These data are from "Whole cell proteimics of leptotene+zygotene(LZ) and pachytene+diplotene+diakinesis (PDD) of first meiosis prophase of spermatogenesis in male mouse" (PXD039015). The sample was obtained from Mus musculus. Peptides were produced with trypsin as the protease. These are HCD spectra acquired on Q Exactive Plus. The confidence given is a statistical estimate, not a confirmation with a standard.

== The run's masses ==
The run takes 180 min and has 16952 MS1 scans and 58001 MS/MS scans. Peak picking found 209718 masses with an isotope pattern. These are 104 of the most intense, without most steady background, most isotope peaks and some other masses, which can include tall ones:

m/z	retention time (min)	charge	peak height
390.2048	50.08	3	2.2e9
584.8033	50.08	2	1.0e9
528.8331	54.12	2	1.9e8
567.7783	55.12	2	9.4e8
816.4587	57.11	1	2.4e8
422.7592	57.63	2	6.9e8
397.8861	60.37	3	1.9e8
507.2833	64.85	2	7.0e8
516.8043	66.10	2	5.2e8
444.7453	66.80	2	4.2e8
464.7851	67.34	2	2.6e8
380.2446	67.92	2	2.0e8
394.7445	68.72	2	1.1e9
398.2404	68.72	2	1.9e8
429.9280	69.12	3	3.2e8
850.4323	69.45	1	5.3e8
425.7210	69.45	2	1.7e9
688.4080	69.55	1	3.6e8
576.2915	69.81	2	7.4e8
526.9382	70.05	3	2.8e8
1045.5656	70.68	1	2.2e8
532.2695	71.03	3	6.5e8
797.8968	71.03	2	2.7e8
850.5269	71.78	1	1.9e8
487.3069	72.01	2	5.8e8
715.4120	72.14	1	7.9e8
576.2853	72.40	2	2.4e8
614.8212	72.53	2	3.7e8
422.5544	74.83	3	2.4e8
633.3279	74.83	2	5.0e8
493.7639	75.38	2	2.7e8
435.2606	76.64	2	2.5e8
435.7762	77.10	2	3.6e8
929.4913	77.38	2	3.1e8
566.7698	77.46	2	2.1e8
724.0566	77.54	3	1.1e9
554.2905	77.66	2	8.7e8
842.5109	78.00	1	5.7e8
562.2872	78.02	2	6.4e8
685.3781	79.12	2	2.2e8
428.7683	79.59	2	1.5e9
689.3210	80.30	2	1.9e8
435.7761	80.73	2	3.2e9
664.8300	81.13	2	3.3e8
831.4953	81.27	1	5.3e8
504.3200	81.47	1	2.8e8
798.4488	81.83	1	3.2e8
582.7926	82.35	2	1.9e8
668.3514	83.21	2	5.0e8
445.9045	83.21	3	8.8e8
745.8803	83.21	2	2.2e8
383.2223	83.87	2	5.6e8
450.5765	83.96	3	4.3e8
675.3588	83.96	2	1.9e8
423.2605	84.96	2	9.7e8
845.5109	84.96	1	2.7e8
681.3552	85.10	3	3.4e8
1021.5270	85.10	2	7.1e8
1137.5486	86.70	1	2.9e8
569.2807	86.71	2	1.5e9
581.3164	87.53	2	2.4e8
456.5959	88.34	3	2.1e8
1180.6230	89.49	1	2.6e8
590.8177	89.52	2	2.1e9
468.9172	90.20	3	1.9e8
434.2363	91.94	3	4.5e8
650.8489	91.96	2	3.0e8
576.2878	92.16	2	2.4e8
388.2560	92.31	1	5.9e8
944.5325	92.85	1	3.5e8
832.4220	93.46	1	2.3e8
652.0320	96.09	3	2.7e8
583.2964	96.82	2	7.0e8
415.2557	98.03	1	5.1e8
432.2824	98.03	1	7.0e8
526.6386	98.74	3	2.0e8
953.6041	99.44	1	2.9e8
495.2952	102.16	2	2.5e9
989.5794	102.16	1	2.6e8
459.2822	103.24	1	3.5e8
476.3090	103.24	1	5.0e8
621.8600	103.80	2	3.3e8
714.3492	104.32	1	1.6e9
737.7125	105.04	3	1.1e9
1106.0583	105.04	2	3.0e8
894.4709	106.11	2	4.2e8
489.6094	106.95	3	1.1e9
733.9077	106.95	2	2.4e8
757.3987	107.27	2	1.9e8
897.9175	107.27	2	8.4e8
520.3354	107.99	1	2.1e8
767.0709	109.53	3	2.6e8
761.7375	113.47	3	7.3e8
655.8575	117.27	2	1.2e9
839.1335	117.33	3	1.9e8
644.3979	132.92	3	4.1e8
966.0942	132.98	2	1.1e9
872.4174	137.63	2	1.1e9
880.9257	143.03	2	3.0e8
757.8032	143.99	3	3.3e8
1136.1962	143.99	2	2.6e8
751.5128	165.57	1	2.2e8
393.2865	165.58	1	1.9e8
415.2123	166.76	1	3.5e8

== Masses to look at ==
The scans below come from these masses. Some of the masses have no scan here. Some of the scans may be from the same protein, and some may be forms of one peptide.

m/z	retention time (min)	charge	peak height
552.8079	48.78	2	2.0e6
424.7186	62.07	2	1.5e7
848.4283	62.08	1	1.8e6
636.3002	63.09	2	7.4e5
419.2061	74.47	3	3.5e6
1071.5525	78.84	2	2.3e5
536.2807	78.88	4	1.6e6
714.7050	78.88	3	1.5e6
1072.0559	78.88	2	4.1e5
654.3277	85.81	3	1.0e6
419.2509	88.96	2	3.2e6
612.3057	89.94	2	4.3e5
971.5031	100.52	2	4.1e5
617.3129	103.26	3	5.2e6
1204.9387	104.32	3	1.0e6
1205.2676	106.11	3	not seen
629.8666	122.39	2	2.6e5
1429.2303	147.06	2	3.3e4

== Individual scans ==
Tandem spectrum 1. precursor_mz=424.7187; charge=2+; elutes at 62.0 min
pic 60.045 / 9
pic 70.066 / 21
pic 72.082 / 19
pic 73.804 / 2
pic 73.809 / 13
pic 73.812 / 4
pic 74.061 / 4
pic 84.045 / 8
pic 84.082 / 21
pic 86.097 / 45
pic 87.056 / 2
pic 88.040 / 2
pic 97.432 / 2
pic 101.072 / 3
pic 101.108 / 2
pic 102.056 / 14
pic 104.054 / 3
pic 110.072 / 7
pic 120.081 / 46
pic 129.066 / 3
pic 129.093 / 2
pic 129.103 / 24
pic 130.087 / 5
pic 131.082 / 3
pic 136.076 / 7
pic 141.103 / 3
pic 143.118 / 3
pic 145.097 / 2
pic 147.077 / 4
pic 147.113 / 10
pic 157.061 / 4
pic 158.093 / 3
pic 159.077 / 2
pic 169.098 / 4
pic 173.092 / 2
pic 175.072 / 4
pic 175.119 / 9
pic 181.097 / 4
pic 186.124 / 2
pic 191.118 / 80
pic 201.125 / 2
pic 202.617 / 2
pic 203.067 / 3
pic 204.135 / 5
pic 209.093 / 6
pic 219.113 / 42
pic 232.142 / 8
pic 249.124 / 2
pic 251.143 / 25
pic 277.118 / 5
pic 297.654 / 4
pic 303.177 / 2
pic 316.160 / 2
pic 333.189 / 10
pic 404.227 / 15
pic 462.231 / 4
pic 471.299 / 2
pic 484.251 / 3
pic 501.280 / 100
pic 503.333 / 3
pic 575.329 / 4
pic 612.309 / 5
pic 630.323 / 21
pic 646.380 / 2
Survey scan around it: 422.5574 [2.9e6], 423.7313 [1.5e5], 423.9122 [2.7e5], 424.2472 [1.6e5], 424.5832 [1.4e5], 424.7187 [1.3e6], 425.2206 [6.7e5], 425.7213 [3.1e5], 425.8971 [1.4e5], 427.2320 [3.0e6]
Fragment annotation: y5 (501.280), a2 (191.118), Imm-F (120.081), b2 (219.113), y5++ (251.143), y6 (630.323), Imm-P (70.066), y4 (404.227), Imm-E (102.056), y3 (333.189), y1 (175.119), Imm-E-H2O (84.045), y2 (232.142), y6-H2O (612.309), int(FE) (277.118), int(PA) (169.098), Imm-T (74.061), int(PA-CO) (141.103), y5-NH3 (484.251), int(TG-CO) (131.082), y1-NH3 (158.093), int(AT) (173.092), int(FE-CO) (249.124), y3-NH3 (316.160), int(AT-CO) (145.097), int(TG) (159.077), y4++ (202.617)
Candidate sequences:
#1 AFEPATGR, probability 99%
Protein: 4-trimethylaminobutyraldehyde dehydrogenase (Aldh9a1, Q9JLJ2)

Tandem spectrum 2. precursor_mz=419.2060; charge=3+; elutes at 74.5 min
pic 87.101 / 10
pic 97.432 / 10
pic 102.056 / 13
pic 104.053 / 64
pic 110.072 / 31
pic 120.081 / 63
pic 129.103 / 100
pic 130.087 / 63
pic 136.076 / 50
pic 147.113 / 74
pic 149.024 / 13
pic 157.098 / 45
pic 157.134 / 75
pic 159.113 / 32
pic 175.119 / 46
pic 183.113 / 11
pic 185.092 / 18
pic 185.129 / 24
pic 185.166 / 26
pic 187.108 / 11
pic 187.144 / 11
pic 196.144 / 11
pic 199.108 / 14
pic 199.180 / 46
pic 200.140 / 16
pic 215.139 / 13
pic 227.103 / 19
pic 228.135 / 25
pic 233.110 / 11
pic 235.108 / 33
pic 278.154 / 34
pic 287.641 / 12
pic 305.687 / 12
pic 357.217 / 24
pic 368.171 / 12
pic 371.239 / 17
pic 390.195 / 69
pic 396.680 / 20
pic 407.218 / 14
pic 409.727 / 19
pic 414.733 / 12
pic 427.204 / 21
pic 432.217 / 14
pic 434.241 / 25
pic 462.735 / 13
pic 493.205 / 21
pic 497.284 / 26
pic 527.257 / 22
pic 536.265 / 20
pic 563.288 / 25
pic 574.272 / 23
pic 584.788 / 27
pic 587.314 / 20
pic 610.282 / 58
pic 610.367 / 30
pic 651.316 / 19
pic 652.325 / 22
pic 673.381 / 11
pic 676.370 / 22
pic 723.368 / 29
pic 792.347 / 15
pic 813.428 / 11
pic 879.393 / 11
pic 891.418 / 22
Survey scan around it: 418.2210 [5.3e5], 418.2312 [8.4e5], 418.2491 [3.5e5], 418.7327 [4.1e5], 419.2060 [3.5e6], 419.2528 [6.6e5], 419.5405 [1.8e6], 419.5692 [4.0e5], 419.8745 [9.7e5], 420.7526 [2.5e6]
Fragment annotation: y1-H2O (129.103), y1 (147.113), y10+++ (390.195), Imm-M (104.053), y1-NH3 (130.087), a2 (157.098), y2 (278.154), Imm-H (110.072), y10++ (584.788), y4 (434.241), y5 (563.288), y9-H2O++ (527.257), y6 (676.370), int(PEEH) (493.205), y9++ (536.265), b2 (185.092), y7++ (407.218), Imm-E (102.056), y8-H2O++ (462.735), b8 (879.393), y7 (813.428)
Candidate sequences:
#1 SPEEHLEGVMK, probability 99%
Protein: Tyrosine-protein kinase BAZ1B (Baz1b, Q9Z277)

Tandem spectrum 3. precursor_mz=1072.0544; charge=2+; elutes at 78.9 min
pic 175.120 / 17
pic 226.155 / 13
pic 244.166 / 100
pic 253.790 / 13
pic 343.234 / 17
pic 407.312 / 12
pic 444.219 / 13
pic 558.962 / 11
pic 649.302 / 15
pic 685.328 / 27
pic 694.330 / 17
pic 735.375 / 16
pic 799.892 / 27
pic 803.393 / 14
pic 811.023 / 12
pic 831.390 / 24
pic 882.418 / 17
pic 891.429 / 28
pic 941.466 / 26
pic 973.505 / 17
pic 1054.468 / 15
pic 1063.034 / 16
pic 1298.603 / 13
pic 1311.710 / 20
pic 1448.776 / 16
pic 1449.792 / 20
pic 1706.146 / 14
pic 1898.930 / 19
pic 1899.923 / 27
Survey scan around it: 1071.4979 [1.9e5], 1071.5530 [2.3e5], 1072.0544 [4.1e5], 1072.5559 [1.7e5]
Fragment annotation: y2 (244.166), b18-H2O++ (891.429), b14++ (685.328), b19 iso1 (1899.923), b19-NH3++ (941.466), b8 (831.390), y13 (1311.710), b19 (1898.930), y9 (973.505), y3 (343.234), b7 (694.330), y14 (1448.776), p-NH3++ (1063.034), a8 (803.393), y2-H2O (226.155), b13 (1298.603)
Candidate sequences:
#1 NASVNAHHGPALEAVETTVPK at M+1, probability 90%
Protein: Tyrosine-protein kinase BAZ1B (Baz1b, Q9Z277)

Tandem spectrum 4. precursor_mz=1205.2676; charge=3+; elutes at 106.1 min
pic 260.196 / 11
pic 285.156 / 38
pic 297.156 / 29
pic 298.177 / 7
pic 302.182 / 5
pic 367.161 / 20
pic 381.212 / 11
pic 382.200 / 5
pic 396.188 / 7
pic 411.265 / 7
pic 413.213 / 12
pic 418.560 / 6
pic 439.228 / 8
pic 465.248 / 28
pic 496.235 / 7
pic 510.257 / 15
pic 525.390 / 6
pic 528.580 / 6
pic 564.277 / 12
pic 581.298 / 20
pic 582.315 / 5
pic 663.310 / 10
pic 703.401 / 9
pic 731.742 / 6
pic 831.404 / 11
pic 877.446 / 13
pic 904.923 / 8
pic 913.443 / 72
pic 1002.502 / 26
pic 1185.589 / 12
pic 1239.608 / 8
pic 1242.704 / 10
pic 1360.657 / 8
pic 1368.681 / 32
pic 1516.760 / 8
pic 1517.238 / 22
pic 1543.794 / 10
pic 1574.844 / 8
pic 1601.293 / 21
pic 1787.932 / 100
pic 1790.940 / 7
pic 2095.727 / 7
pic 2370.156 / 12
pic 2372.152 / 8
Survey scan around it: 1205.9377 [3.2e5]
Fragment annotation: b3 (285.156), y29++ (1368.681), int(QPA) (297.156), int(PPGD) (367.161), b6 (581.298), b9 (877.446), b4 (413.213), b6-NH3 (564.277), y25 (2370.156), y25++ (1185.589), y2 (260.196), y13 (1242.704), y16 (1543.794), int(PAAQA) (439.228), y32++ (1516.760), b4-NH3 (396.188)
Candidate sequences:
#1 GNLQPAPAQPPGDPAAQASVSN(deam)GEDAGGGVGKELVDLK at M+1, probability 55%
#2 something else, probability 45%
Protein: Ubiquitin domain-containing protein UBFD1 (Ubfd1, Q78JW9), if the peptide is right

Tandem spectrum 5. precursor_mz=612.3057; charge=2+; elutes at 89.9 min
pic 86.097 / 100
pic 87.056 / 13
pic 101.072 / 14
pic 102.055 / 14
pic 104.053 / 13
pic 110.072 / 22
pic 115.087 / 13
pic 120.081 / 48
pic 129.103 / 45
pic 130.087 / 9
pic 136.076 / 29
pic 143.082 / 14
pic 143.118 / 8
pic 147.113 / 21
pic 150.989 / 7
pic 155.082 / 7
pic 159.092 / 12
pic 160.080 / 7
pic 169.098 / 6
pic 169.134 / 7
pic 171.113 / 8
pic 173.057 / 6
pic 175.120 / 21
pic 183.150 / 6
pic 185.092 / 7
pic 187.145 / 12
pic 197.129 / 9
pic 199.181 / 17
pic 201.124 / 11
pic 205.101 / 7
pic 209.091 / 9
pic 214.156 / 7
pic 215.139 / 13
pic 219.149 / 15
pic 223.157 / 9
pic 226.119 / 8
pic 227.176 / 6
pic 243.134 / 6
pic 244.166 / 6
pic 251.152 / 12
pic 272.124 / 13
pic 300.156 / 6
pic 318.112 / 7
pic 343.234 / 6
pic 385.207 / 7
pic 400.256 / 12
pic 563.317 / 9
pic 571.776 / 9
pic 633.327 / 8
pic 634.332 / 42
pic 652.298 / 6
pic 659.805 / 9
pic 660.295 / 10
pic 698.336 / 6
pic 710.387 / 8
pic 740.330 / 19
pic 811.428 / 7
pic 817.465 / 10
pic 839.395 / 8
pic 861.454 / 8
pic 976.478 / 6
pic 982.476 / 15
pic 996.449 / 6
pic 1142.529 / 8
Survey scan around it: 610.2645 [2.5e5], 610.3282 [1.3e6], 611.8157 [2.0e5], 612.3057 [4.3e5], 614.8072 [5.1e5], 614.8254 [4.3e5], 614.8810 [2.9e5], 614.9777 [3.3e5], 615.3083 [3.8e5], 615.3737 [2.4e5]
Fragment annotation: Imm-L/I (86.097), y1-H2O (129.103), Imm-Y (136.076), y1 (147.113), y6 (740.330), Imm-E (102.055), b2 (143.082), b3 (272.124), a2 (115.087), Imm-M (104.053), y1-NH3 (130.087), b6-H2O (563.317), y7 (839.395), b4 (385.207)
Candidate sequences:
#1 AAEIVPSDMYK, probability 99%
Protein: DNA ligase 4 (Lig4, Q8BTF7)

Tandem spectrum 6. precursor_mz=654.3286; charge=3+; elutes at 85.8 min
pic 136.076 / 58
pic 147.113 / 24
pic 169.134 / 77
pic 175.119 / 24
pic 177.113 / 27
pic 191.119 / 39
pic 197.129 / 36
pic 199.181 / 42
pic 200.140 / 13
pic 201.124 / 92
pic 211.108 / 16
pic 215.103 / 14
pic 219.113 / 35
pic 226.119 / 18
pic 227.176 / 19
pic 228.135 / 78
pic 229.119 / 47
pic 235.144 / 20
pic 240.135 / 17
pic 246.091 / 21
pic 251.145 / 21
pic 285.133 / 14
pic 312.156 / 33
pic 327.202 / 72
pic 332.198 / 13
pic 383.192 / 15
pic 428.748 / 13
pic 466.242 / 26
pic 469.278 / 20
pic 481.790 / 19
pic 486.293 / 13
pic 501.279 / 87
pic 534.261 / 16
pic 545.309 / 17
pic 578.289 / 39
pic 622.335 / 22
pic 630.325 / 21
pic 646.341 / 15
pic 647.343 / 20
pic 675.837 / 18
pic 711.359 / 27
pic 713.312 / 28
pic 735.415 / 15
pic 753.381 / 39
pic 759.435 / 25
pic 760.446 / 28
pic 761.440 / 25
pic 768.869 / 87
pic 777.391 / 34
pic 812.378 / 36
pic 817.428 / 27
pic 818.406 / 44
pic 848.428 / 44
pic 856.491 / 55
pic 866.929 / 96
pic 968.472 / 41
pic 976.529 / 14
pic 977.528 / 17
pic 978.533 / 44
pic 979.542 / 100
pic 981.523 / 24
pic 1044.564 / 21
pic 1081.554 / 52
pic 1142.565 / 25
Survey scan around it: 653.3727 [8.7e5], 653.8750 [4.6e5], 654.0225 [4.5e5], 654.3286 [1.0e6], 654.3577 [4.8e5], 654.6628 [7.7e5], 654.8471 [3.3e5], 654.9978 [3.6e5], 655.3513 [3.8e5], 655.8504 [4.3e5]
Against scan 1, the neutral mass is about 1112.54 Da heavier. Shared peaks include that scan's y1, y5, y5++ and y6.
Fragment annotation: y17++ (866.929), a2 (201.124), y15++ (768.869), y5 (501.279), b2 (229.119), y16++ (818.406), y8 (848.428), y17+++ (578.289), y7 (777.391), int(PVD) (312.156), y14++ (711.359), y1 (175.119), y5++ (251.145), y6 (630.325), y13++ (675.837), b2-H2O (211.108), int(PVDA) (383.192), y9 (976.529)
Candidate sequences:
#1 VEPVDASGTEKAFEPATGR, probability 99%
Protein: 4-trimethylaminobutyraldehyde dehydrogenase (Aldh9a1, Q9JLJ2)

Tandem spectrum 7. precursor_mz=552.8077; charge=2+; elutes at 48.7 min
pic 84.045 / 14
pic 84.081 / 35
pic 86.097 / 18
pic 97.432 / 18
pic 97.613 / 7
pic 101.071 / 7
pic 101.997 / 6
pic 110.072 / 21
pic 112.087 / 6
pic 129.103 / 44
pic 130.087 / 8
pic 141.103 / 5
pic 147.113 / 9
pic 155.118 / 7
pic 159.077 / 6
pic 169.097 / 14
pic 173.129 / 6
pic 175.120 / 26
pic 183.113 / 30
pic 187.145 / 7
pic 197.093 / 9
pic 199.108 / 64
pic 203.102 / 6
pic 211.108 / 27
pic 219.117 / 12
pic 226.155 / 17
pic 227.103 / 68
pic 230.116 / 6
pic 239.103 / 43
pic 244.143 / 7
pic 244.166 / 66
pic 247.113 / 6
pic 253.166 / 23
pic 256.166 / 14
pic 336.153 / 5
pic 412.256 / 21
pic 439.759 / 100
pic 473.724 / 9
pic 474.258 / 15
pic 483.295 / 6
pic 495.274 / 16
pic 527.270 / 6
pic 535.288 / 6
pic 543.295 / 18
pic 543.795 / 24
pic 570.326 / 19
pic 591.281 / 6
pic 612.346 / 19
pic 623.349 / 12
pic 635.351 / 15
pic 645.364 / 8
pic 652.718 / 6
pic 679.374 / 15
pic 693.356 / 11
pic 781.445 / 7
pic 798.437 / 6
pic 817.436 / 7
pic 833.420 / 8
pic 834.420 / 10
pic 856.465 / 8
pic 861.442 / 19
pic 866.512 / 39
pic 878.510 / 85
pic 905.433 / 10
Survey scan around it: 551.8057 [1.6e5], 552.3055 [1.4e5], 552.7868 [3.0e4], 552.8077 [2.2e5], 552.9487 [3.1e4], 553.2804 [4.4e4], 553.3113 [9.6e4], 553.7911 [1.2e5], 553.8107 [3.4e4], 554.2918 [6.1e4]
Fragment annotation: y9++ (439.759), y9 (878.510), b2 (227.103), y2 (244.166), a2 (199.108), y1-H2O (129.103), Imm-K-NH3 (84.081), y4 (412.256), y6 (570.326), b9 (861.442), y2-H2O (226.155), y10-H2O++ (495.274), Imm-E-H2O (84.045), int(AP) (169.097), b7 (693.356), y1 (147.113), y1-NH3 (130.087), b5 (535.288), y5 (483.295), int(SA) (159.077), int(AP-CO) (141.103)
Candidate sequences:
#1 PEPT(-h2o)KSAPAPK, probability 85%
#2 something else, probability 15%
Protein: Histone H2B type 1-M (H2bc14, P10854)

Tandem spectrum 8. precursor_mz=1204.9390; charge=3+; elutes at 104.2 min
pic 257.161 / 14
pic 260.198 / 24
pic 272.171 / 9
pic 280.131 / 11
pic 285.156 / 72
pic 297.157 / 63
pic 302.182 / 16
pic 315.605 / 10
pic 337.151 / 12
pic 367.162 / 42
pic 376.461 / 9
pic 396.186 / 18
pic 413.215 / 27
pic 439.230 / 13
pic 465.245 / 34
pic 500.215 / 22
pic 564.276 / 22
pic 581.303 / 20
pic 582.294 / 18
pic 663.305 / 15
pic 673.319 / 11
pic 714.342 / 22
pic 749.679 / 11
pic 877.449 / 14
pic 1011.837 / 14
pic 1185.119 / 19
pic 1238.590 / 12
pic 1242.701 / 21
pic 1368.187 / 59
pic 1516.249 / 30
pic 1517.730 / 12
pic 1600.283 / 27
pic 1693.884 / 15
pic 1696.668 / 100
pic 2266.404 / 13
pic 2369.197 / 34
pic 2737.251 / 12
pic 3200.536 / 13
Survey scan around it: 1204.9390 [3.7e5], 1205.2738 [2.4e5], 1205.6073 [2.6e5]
Fragment annotation: b3 (285.156), int(QPA) (297.157), y29++ (1368.187), int(PPGD) (367.162), y25 (2369.197), int(PAPAQ) (465.245), y32++ (1516.249), y34++ (1600.283), b4 (413.215), y2 (260.198), b6-NH3 (564.276), y13 (1242.701), b6 (581.303), y25++ (1185.119), b4-NH3 (396.186), a3 (257.161), b9 (877.449), int(PAAQA) (439.230)
Candidate sequences:
#1 GNLQPAPAQPPGDPAAQASVSNGEDAGGGVGKELVDLK at M+1, probability 60%
#2 something else, probability 40%
Protein: Ubiquitin domain-containing protein UBFD1 (Ubfd1, Q78JW9), if the peptide is right

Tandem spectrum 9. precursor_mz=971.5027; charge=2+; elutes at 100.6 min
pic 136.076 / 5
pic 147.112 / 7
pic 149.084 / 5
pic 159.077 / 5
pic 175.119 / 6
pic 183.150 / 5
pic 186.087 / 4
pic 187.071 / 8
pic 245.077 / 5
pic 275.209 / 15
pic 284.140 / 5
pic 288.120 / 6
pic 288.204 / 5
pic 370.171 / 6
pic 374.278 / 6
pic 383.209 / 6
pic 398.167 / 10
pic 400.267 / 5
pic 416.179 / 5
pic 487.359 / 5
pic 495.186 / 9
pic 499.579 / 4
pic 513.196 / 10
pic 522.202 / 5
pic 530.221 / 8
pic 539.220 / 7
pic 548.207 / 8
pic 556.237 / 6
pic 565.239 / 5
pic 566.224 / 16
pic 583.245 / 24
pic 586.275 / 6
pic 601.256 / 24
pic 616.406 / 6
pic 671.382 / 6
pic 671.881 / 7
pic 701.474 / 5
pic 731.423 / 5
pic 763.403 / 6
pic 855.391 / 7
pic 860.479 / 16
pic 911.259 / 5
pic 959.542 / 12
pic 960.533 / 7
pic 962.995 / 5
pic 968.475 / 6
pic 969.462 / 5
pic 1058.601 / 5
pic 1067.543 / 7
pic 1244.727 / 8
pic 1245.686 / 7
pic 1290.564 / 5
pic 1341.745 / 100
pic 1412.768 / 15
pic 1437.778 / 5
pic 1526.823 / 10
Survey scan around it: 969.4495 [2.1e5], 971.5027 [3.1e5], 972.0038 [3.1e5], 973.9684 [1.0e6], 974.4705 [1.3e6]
Fragment annotation: y11 (1341.745), b7 (601.256), b7-H2O (583.245), y7 (860.479), y2 (275.209), y12 (1412.768), y8 (959.542), b5-H2O (398.167), y13 (1526.823), b6-NH3 (513.196), int(GE) (187.071), b6 (530.221), y11++ iso1 (671.881), y1 (147.112), int(TGE) (288.120), y5 (616.406), int(PWV) (383.209), y3 (374.278), y11++ (671.382), b5 (416.179), y4 (487.359), p-NH3++ (962.995), int(PW) (284.140), y6 (731.423), int(ED) (245.077), y9 (1058.601), int(GT) (159.077), int(NA) (186.087)
Candidate sequences:
#1 AGTGENAPWVVEDELVKK, probability 99%
Protein: Tyrosine-protein kinase BAZ1B (Baz1b, Q9Z277)

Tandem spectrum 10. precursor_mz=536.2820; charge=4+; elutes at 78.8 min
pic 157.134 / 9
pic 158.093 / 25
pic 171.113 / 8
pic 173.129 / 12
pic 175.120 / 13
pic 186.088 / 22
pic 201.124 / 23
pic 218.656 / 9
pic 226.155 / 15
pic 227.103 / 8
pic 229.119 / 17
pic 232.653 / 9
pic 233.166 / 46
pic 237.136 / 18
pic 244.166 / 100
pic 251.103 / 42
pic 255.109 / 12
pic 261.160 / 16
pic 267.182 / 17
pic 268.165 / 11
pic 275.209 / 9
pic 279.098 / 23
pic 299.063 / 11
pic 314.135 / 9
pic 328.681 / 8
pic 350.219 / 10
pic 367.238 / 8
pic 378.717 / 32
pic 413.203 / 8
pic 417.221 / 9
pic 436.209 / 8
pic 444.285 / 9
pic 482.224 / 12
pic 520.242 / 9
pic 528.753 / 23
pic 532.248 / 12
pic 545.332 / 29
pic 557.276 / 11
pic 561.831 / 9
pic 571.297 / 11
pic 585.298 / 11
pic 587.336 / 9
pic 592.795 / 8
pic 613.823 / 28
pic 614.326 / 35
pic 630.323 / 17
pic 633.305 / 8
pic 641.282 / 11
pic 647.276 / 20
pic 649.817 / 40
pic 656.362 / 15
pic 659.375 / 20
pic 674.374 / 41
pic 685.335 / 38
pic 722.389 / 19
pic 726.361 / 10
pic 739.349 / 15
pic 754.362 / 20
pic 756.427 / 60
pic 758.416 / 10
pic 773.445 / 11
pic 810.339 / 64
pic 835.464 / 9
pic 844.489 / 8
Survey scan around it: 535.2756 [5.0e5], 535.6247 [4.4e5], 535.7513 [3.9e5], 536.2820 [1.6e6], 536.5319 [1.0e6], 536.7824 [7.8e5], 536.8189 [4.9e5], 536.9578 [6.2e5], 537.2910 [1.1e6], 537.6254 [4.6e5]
Fragment annotation: y2 (244.166), y7-NH3 (756.427), y6 (674.374), b13++ (649.817), b14++ (685.335), y7-NH3++ (378.717), y5 (545.332), a2 (158.093), b11++ (528.753), int(TV) (201.124), b2 (186.088), int(VE) (229.119), y13++ (656.362), y2-H2O (226.155), b3-H2O (255.109), int(TV-CO) (173.129), b6 (557.276), y7 (773.445), b12++ (585.298), b15-NH3++ (726.361), y4 (444.285), b11-NH3++ (520.242), y6-H2O++ (328.681), int(AV) (171.113), y8 (844.489)
Candidate sequences:
#1 NASVNAHHGPALEAVETTVPK, probability 99%
Protein: Tyrosine-protein kinase BAZ1B (Baz1b, Q9Z277)

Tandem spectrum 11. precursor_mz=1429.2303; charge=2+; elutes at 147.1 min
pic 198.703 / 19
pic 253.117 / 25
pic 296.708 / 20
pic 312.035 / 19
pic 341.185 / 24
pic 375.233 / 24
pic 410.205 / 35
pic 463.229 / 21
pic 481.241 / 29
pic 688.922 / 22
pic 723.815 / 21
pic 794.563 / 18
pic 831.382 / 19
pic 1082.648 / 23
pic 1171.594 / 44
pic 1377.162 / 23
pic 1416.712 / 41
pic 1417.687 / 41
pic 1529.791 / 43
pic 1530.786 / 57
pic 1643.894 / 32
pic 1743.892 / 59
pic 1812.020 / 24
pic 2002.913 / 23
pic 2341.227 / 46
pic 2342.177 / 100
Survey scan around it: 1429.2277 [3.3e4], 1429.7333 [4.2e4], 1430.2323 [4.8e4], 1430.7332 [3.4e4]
Fragment annotation: y15 (1743.892), y13 iso1 (1530.786), y21 (2341.227), y13 (1529.791), y12 (1416.712), b4-H2O (341.185), y3 (375.233)
Candidate sequences:
#1 SVTASAPGSENLTLIQQEVDALEELSR, probability 60%
#2 something else, probability 40%
Protein: Golgi pH regulator (Gpr89, Q8BS95), if the peptide is right

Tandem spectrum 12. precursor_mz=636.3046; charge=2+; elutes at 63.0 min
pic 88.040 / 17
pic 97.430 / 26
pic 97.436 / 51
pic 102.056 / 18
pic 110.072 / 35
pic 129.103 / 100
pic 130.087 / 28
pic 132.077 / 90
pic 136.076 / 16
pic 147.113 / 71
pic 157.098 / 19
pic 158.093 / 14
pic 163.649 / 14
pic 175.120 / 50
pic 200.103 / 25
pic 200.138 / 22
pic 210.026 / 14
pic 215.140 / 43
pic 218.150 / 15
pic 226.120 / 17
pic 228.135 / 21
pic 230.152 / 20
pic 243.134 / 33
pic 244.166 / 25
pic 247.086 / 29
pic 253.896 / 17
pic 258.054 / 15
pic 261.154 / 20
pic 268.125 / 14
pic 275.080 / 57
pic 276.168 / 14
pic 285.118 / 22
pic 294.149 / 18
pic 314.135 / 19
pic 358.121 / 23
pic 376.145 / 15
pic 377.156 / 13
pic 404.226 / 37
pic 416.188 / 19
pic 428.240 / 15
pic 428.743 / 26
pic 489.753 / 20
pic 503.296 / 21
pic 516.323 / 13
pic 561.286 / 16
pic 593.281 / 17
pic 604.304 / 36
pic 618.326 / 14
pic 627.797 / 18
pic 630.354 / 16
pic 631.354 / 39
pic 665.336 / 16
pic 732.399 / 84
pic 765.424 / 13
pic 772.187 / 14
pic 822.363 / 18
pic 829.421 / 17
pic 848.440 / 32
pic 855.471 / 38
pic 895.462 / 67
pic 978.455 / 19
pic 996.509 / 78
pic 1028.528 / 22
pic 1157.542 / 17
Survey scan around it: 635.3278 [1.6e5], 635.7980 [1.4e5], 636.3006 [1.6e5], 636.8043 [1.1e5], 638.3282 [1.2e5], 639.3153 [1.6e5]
Against scan 2, the neutral mass is about 16.00 Da heavier. The peaks in common include that scan's y1. Shifted by that mass: that scan's y2 to 294.149, y7 to 829.421.
Fragment annotation: y1-H2O (129.103), y1 (147.113), p-CH4SO++ (604.304), Imm-H (110.072), y1-NH3 (130.087), y2-CH4SO (230.152), b9 (978.455), b3 (314.135), a2 (157.098), y2 (294.149), Imm-E (102.056), b7 (822.363), y7 (829.421), y7-CH4SO (765.424)
Candidate sequences:
#1 SPEEHLEGVM(ox)K, probability 90%
Protein: Tyrosine-protein kinase BAZ1B (Baz1b, Q9Z277)

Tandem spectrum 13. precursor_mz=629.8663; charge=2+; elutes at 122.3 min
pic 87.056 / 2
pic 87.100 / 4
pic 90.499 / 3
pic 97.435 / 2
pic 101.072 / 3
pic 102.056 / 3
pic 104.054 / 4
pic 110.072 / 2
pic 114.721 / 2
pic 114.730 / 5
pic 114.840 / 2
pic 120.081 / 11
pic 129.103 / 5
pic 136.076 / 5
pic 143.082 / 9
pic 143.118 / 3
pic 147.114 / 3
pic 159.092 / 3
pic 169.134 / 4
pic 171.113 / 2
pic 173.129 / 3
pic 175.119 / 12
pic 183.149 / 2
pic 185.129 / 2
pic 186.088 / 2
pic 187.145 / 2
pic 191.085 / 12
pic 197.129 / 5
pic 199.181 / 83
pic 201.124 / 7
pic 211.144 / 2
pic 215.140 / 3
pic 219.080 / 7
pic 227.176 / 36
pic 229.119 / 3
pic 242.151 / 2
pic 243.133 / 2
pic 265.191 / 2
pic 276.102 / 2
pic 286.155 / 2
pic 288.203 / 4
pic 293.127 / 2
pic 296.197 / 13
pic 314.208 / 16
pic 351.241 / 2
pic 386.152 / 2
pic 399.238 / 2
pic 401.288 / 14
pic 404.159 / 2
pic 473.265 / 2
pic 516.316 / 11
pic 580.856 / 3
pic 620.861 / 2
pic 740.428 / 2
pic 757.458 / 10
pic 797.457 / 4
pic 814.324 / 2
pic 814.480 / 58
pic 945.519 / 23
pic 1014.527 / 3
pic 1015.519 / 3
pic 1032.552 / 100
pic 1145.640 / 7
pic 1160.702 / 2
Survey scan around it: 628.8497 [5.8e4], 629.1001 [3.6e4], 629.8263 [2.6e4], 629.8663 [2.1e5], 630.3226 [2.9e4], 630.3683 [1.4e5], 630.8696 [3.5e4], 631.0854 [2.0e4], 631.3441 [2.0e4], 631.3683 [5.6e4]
Fragment annotation: y9 (1032.552), a2 (199.181), y7 (814.480), b2 (227.176), y8 (945.519), b3 (314.208), y3 (401.288), b3-H2O (296.197), int(SM-CO) (191.085), y1 (175.119), y4 (516.316), y6 (757.458), int(SM) (219.080), int(LS) (201.124), y10 (1145.640), Imm-M (104.054), y2 (288.203), y7-NH3 (797.457), y9-NH3 (1015.519), int(LS-CO) (173.129), Imm-Q (101.072), int(LD) (229.119), int(SMGQ) (404.159), int(QL) (242.151), int(GQ) (186.088), p-H2O++ (620.861), y6-NH3 (740.428), int(SMG) (276.102), y8++ (473.265)
Candidate sequences:
#1 LLSMGQLDLLR, probability 99%
Protein: DNA-directed RNA polymerase III subunit RPC6 (Polr3f, Q921X6)

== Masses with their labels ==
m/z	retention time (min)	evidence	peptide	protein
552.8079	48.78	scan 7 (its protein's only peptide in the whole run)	PEPT(-h2o)KSAPAPK	H2bc14 (rests on one peptide)
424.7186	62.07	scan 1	AFEPATGR	Aldh9a1
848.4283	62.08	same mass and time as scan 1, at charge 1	AFEPATGR	Aldh9a1
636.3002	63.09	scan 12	SPEEHLEGVM(ox)K	Baz1b
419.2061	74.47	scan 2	SPEEHLEGVMK	Baz1b
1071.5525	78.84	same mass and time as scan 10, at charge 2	NASVNAHHGPALEAVETTVPK	Baz1b
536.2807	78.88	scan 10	NASVNAHHGPALEAVETTVPK	Baz1b
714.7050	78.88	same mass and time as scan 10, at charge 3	NASVNAHHGPALEAVETTVPK	Baz1b
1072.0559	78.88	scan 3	NASVNAHHGPALEAVETTVPK at M+1	Baz1b
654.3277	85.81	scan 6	VEPVDASGTEKAFEPATGR	Aldh9a1
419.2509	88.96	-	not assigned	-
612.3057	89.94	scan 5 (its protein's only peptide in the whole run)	AAEIVPSDMYK	Lig4 (rests on one peptide)
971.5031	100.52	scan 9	AGTGENAPWVVEDELVKK	Baz1b
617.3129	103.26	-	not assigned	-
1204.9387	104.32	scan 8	GNLQPAPAQPPGDPAAQASVSNGEDAGGGVGKELVDLK at M+1 (uncertain)	Ubfd1, if the peptide is right
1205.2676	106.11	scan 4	GNLQPAPAQPPGDPAAQASVSN(deam)GEDAGGGVGKELVDLK at M+1 (uncertain)	Ubfd1, if the peptide is right
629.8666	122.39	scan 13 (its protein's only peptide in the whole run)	LLSMGQLDLLR	Polr3f (rests on one peptide)
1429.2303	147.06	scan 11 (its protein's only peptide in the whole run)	SVTASAPGSENLTLIQQEVDALEELSR (uncertain)	Gpr89, if the peptide is right (rests on one peptide)

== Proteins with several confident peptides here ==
- Scans 1 and 6: 2 peptides of 4-trimethylaminobutyraldehyde dehydrogenase (Aldh9a1, Q9JLJ2). These scans cover residues 20-38 of its 494 residues.
- Scans 2, 3, 9, 10 and 12: 3 peptides of Tyrosine-protein kinase BAZ1B (Baz1b, Q9Z277). These scans cover residues 264-281, 361-371 and 965-985 of its 1479 residues.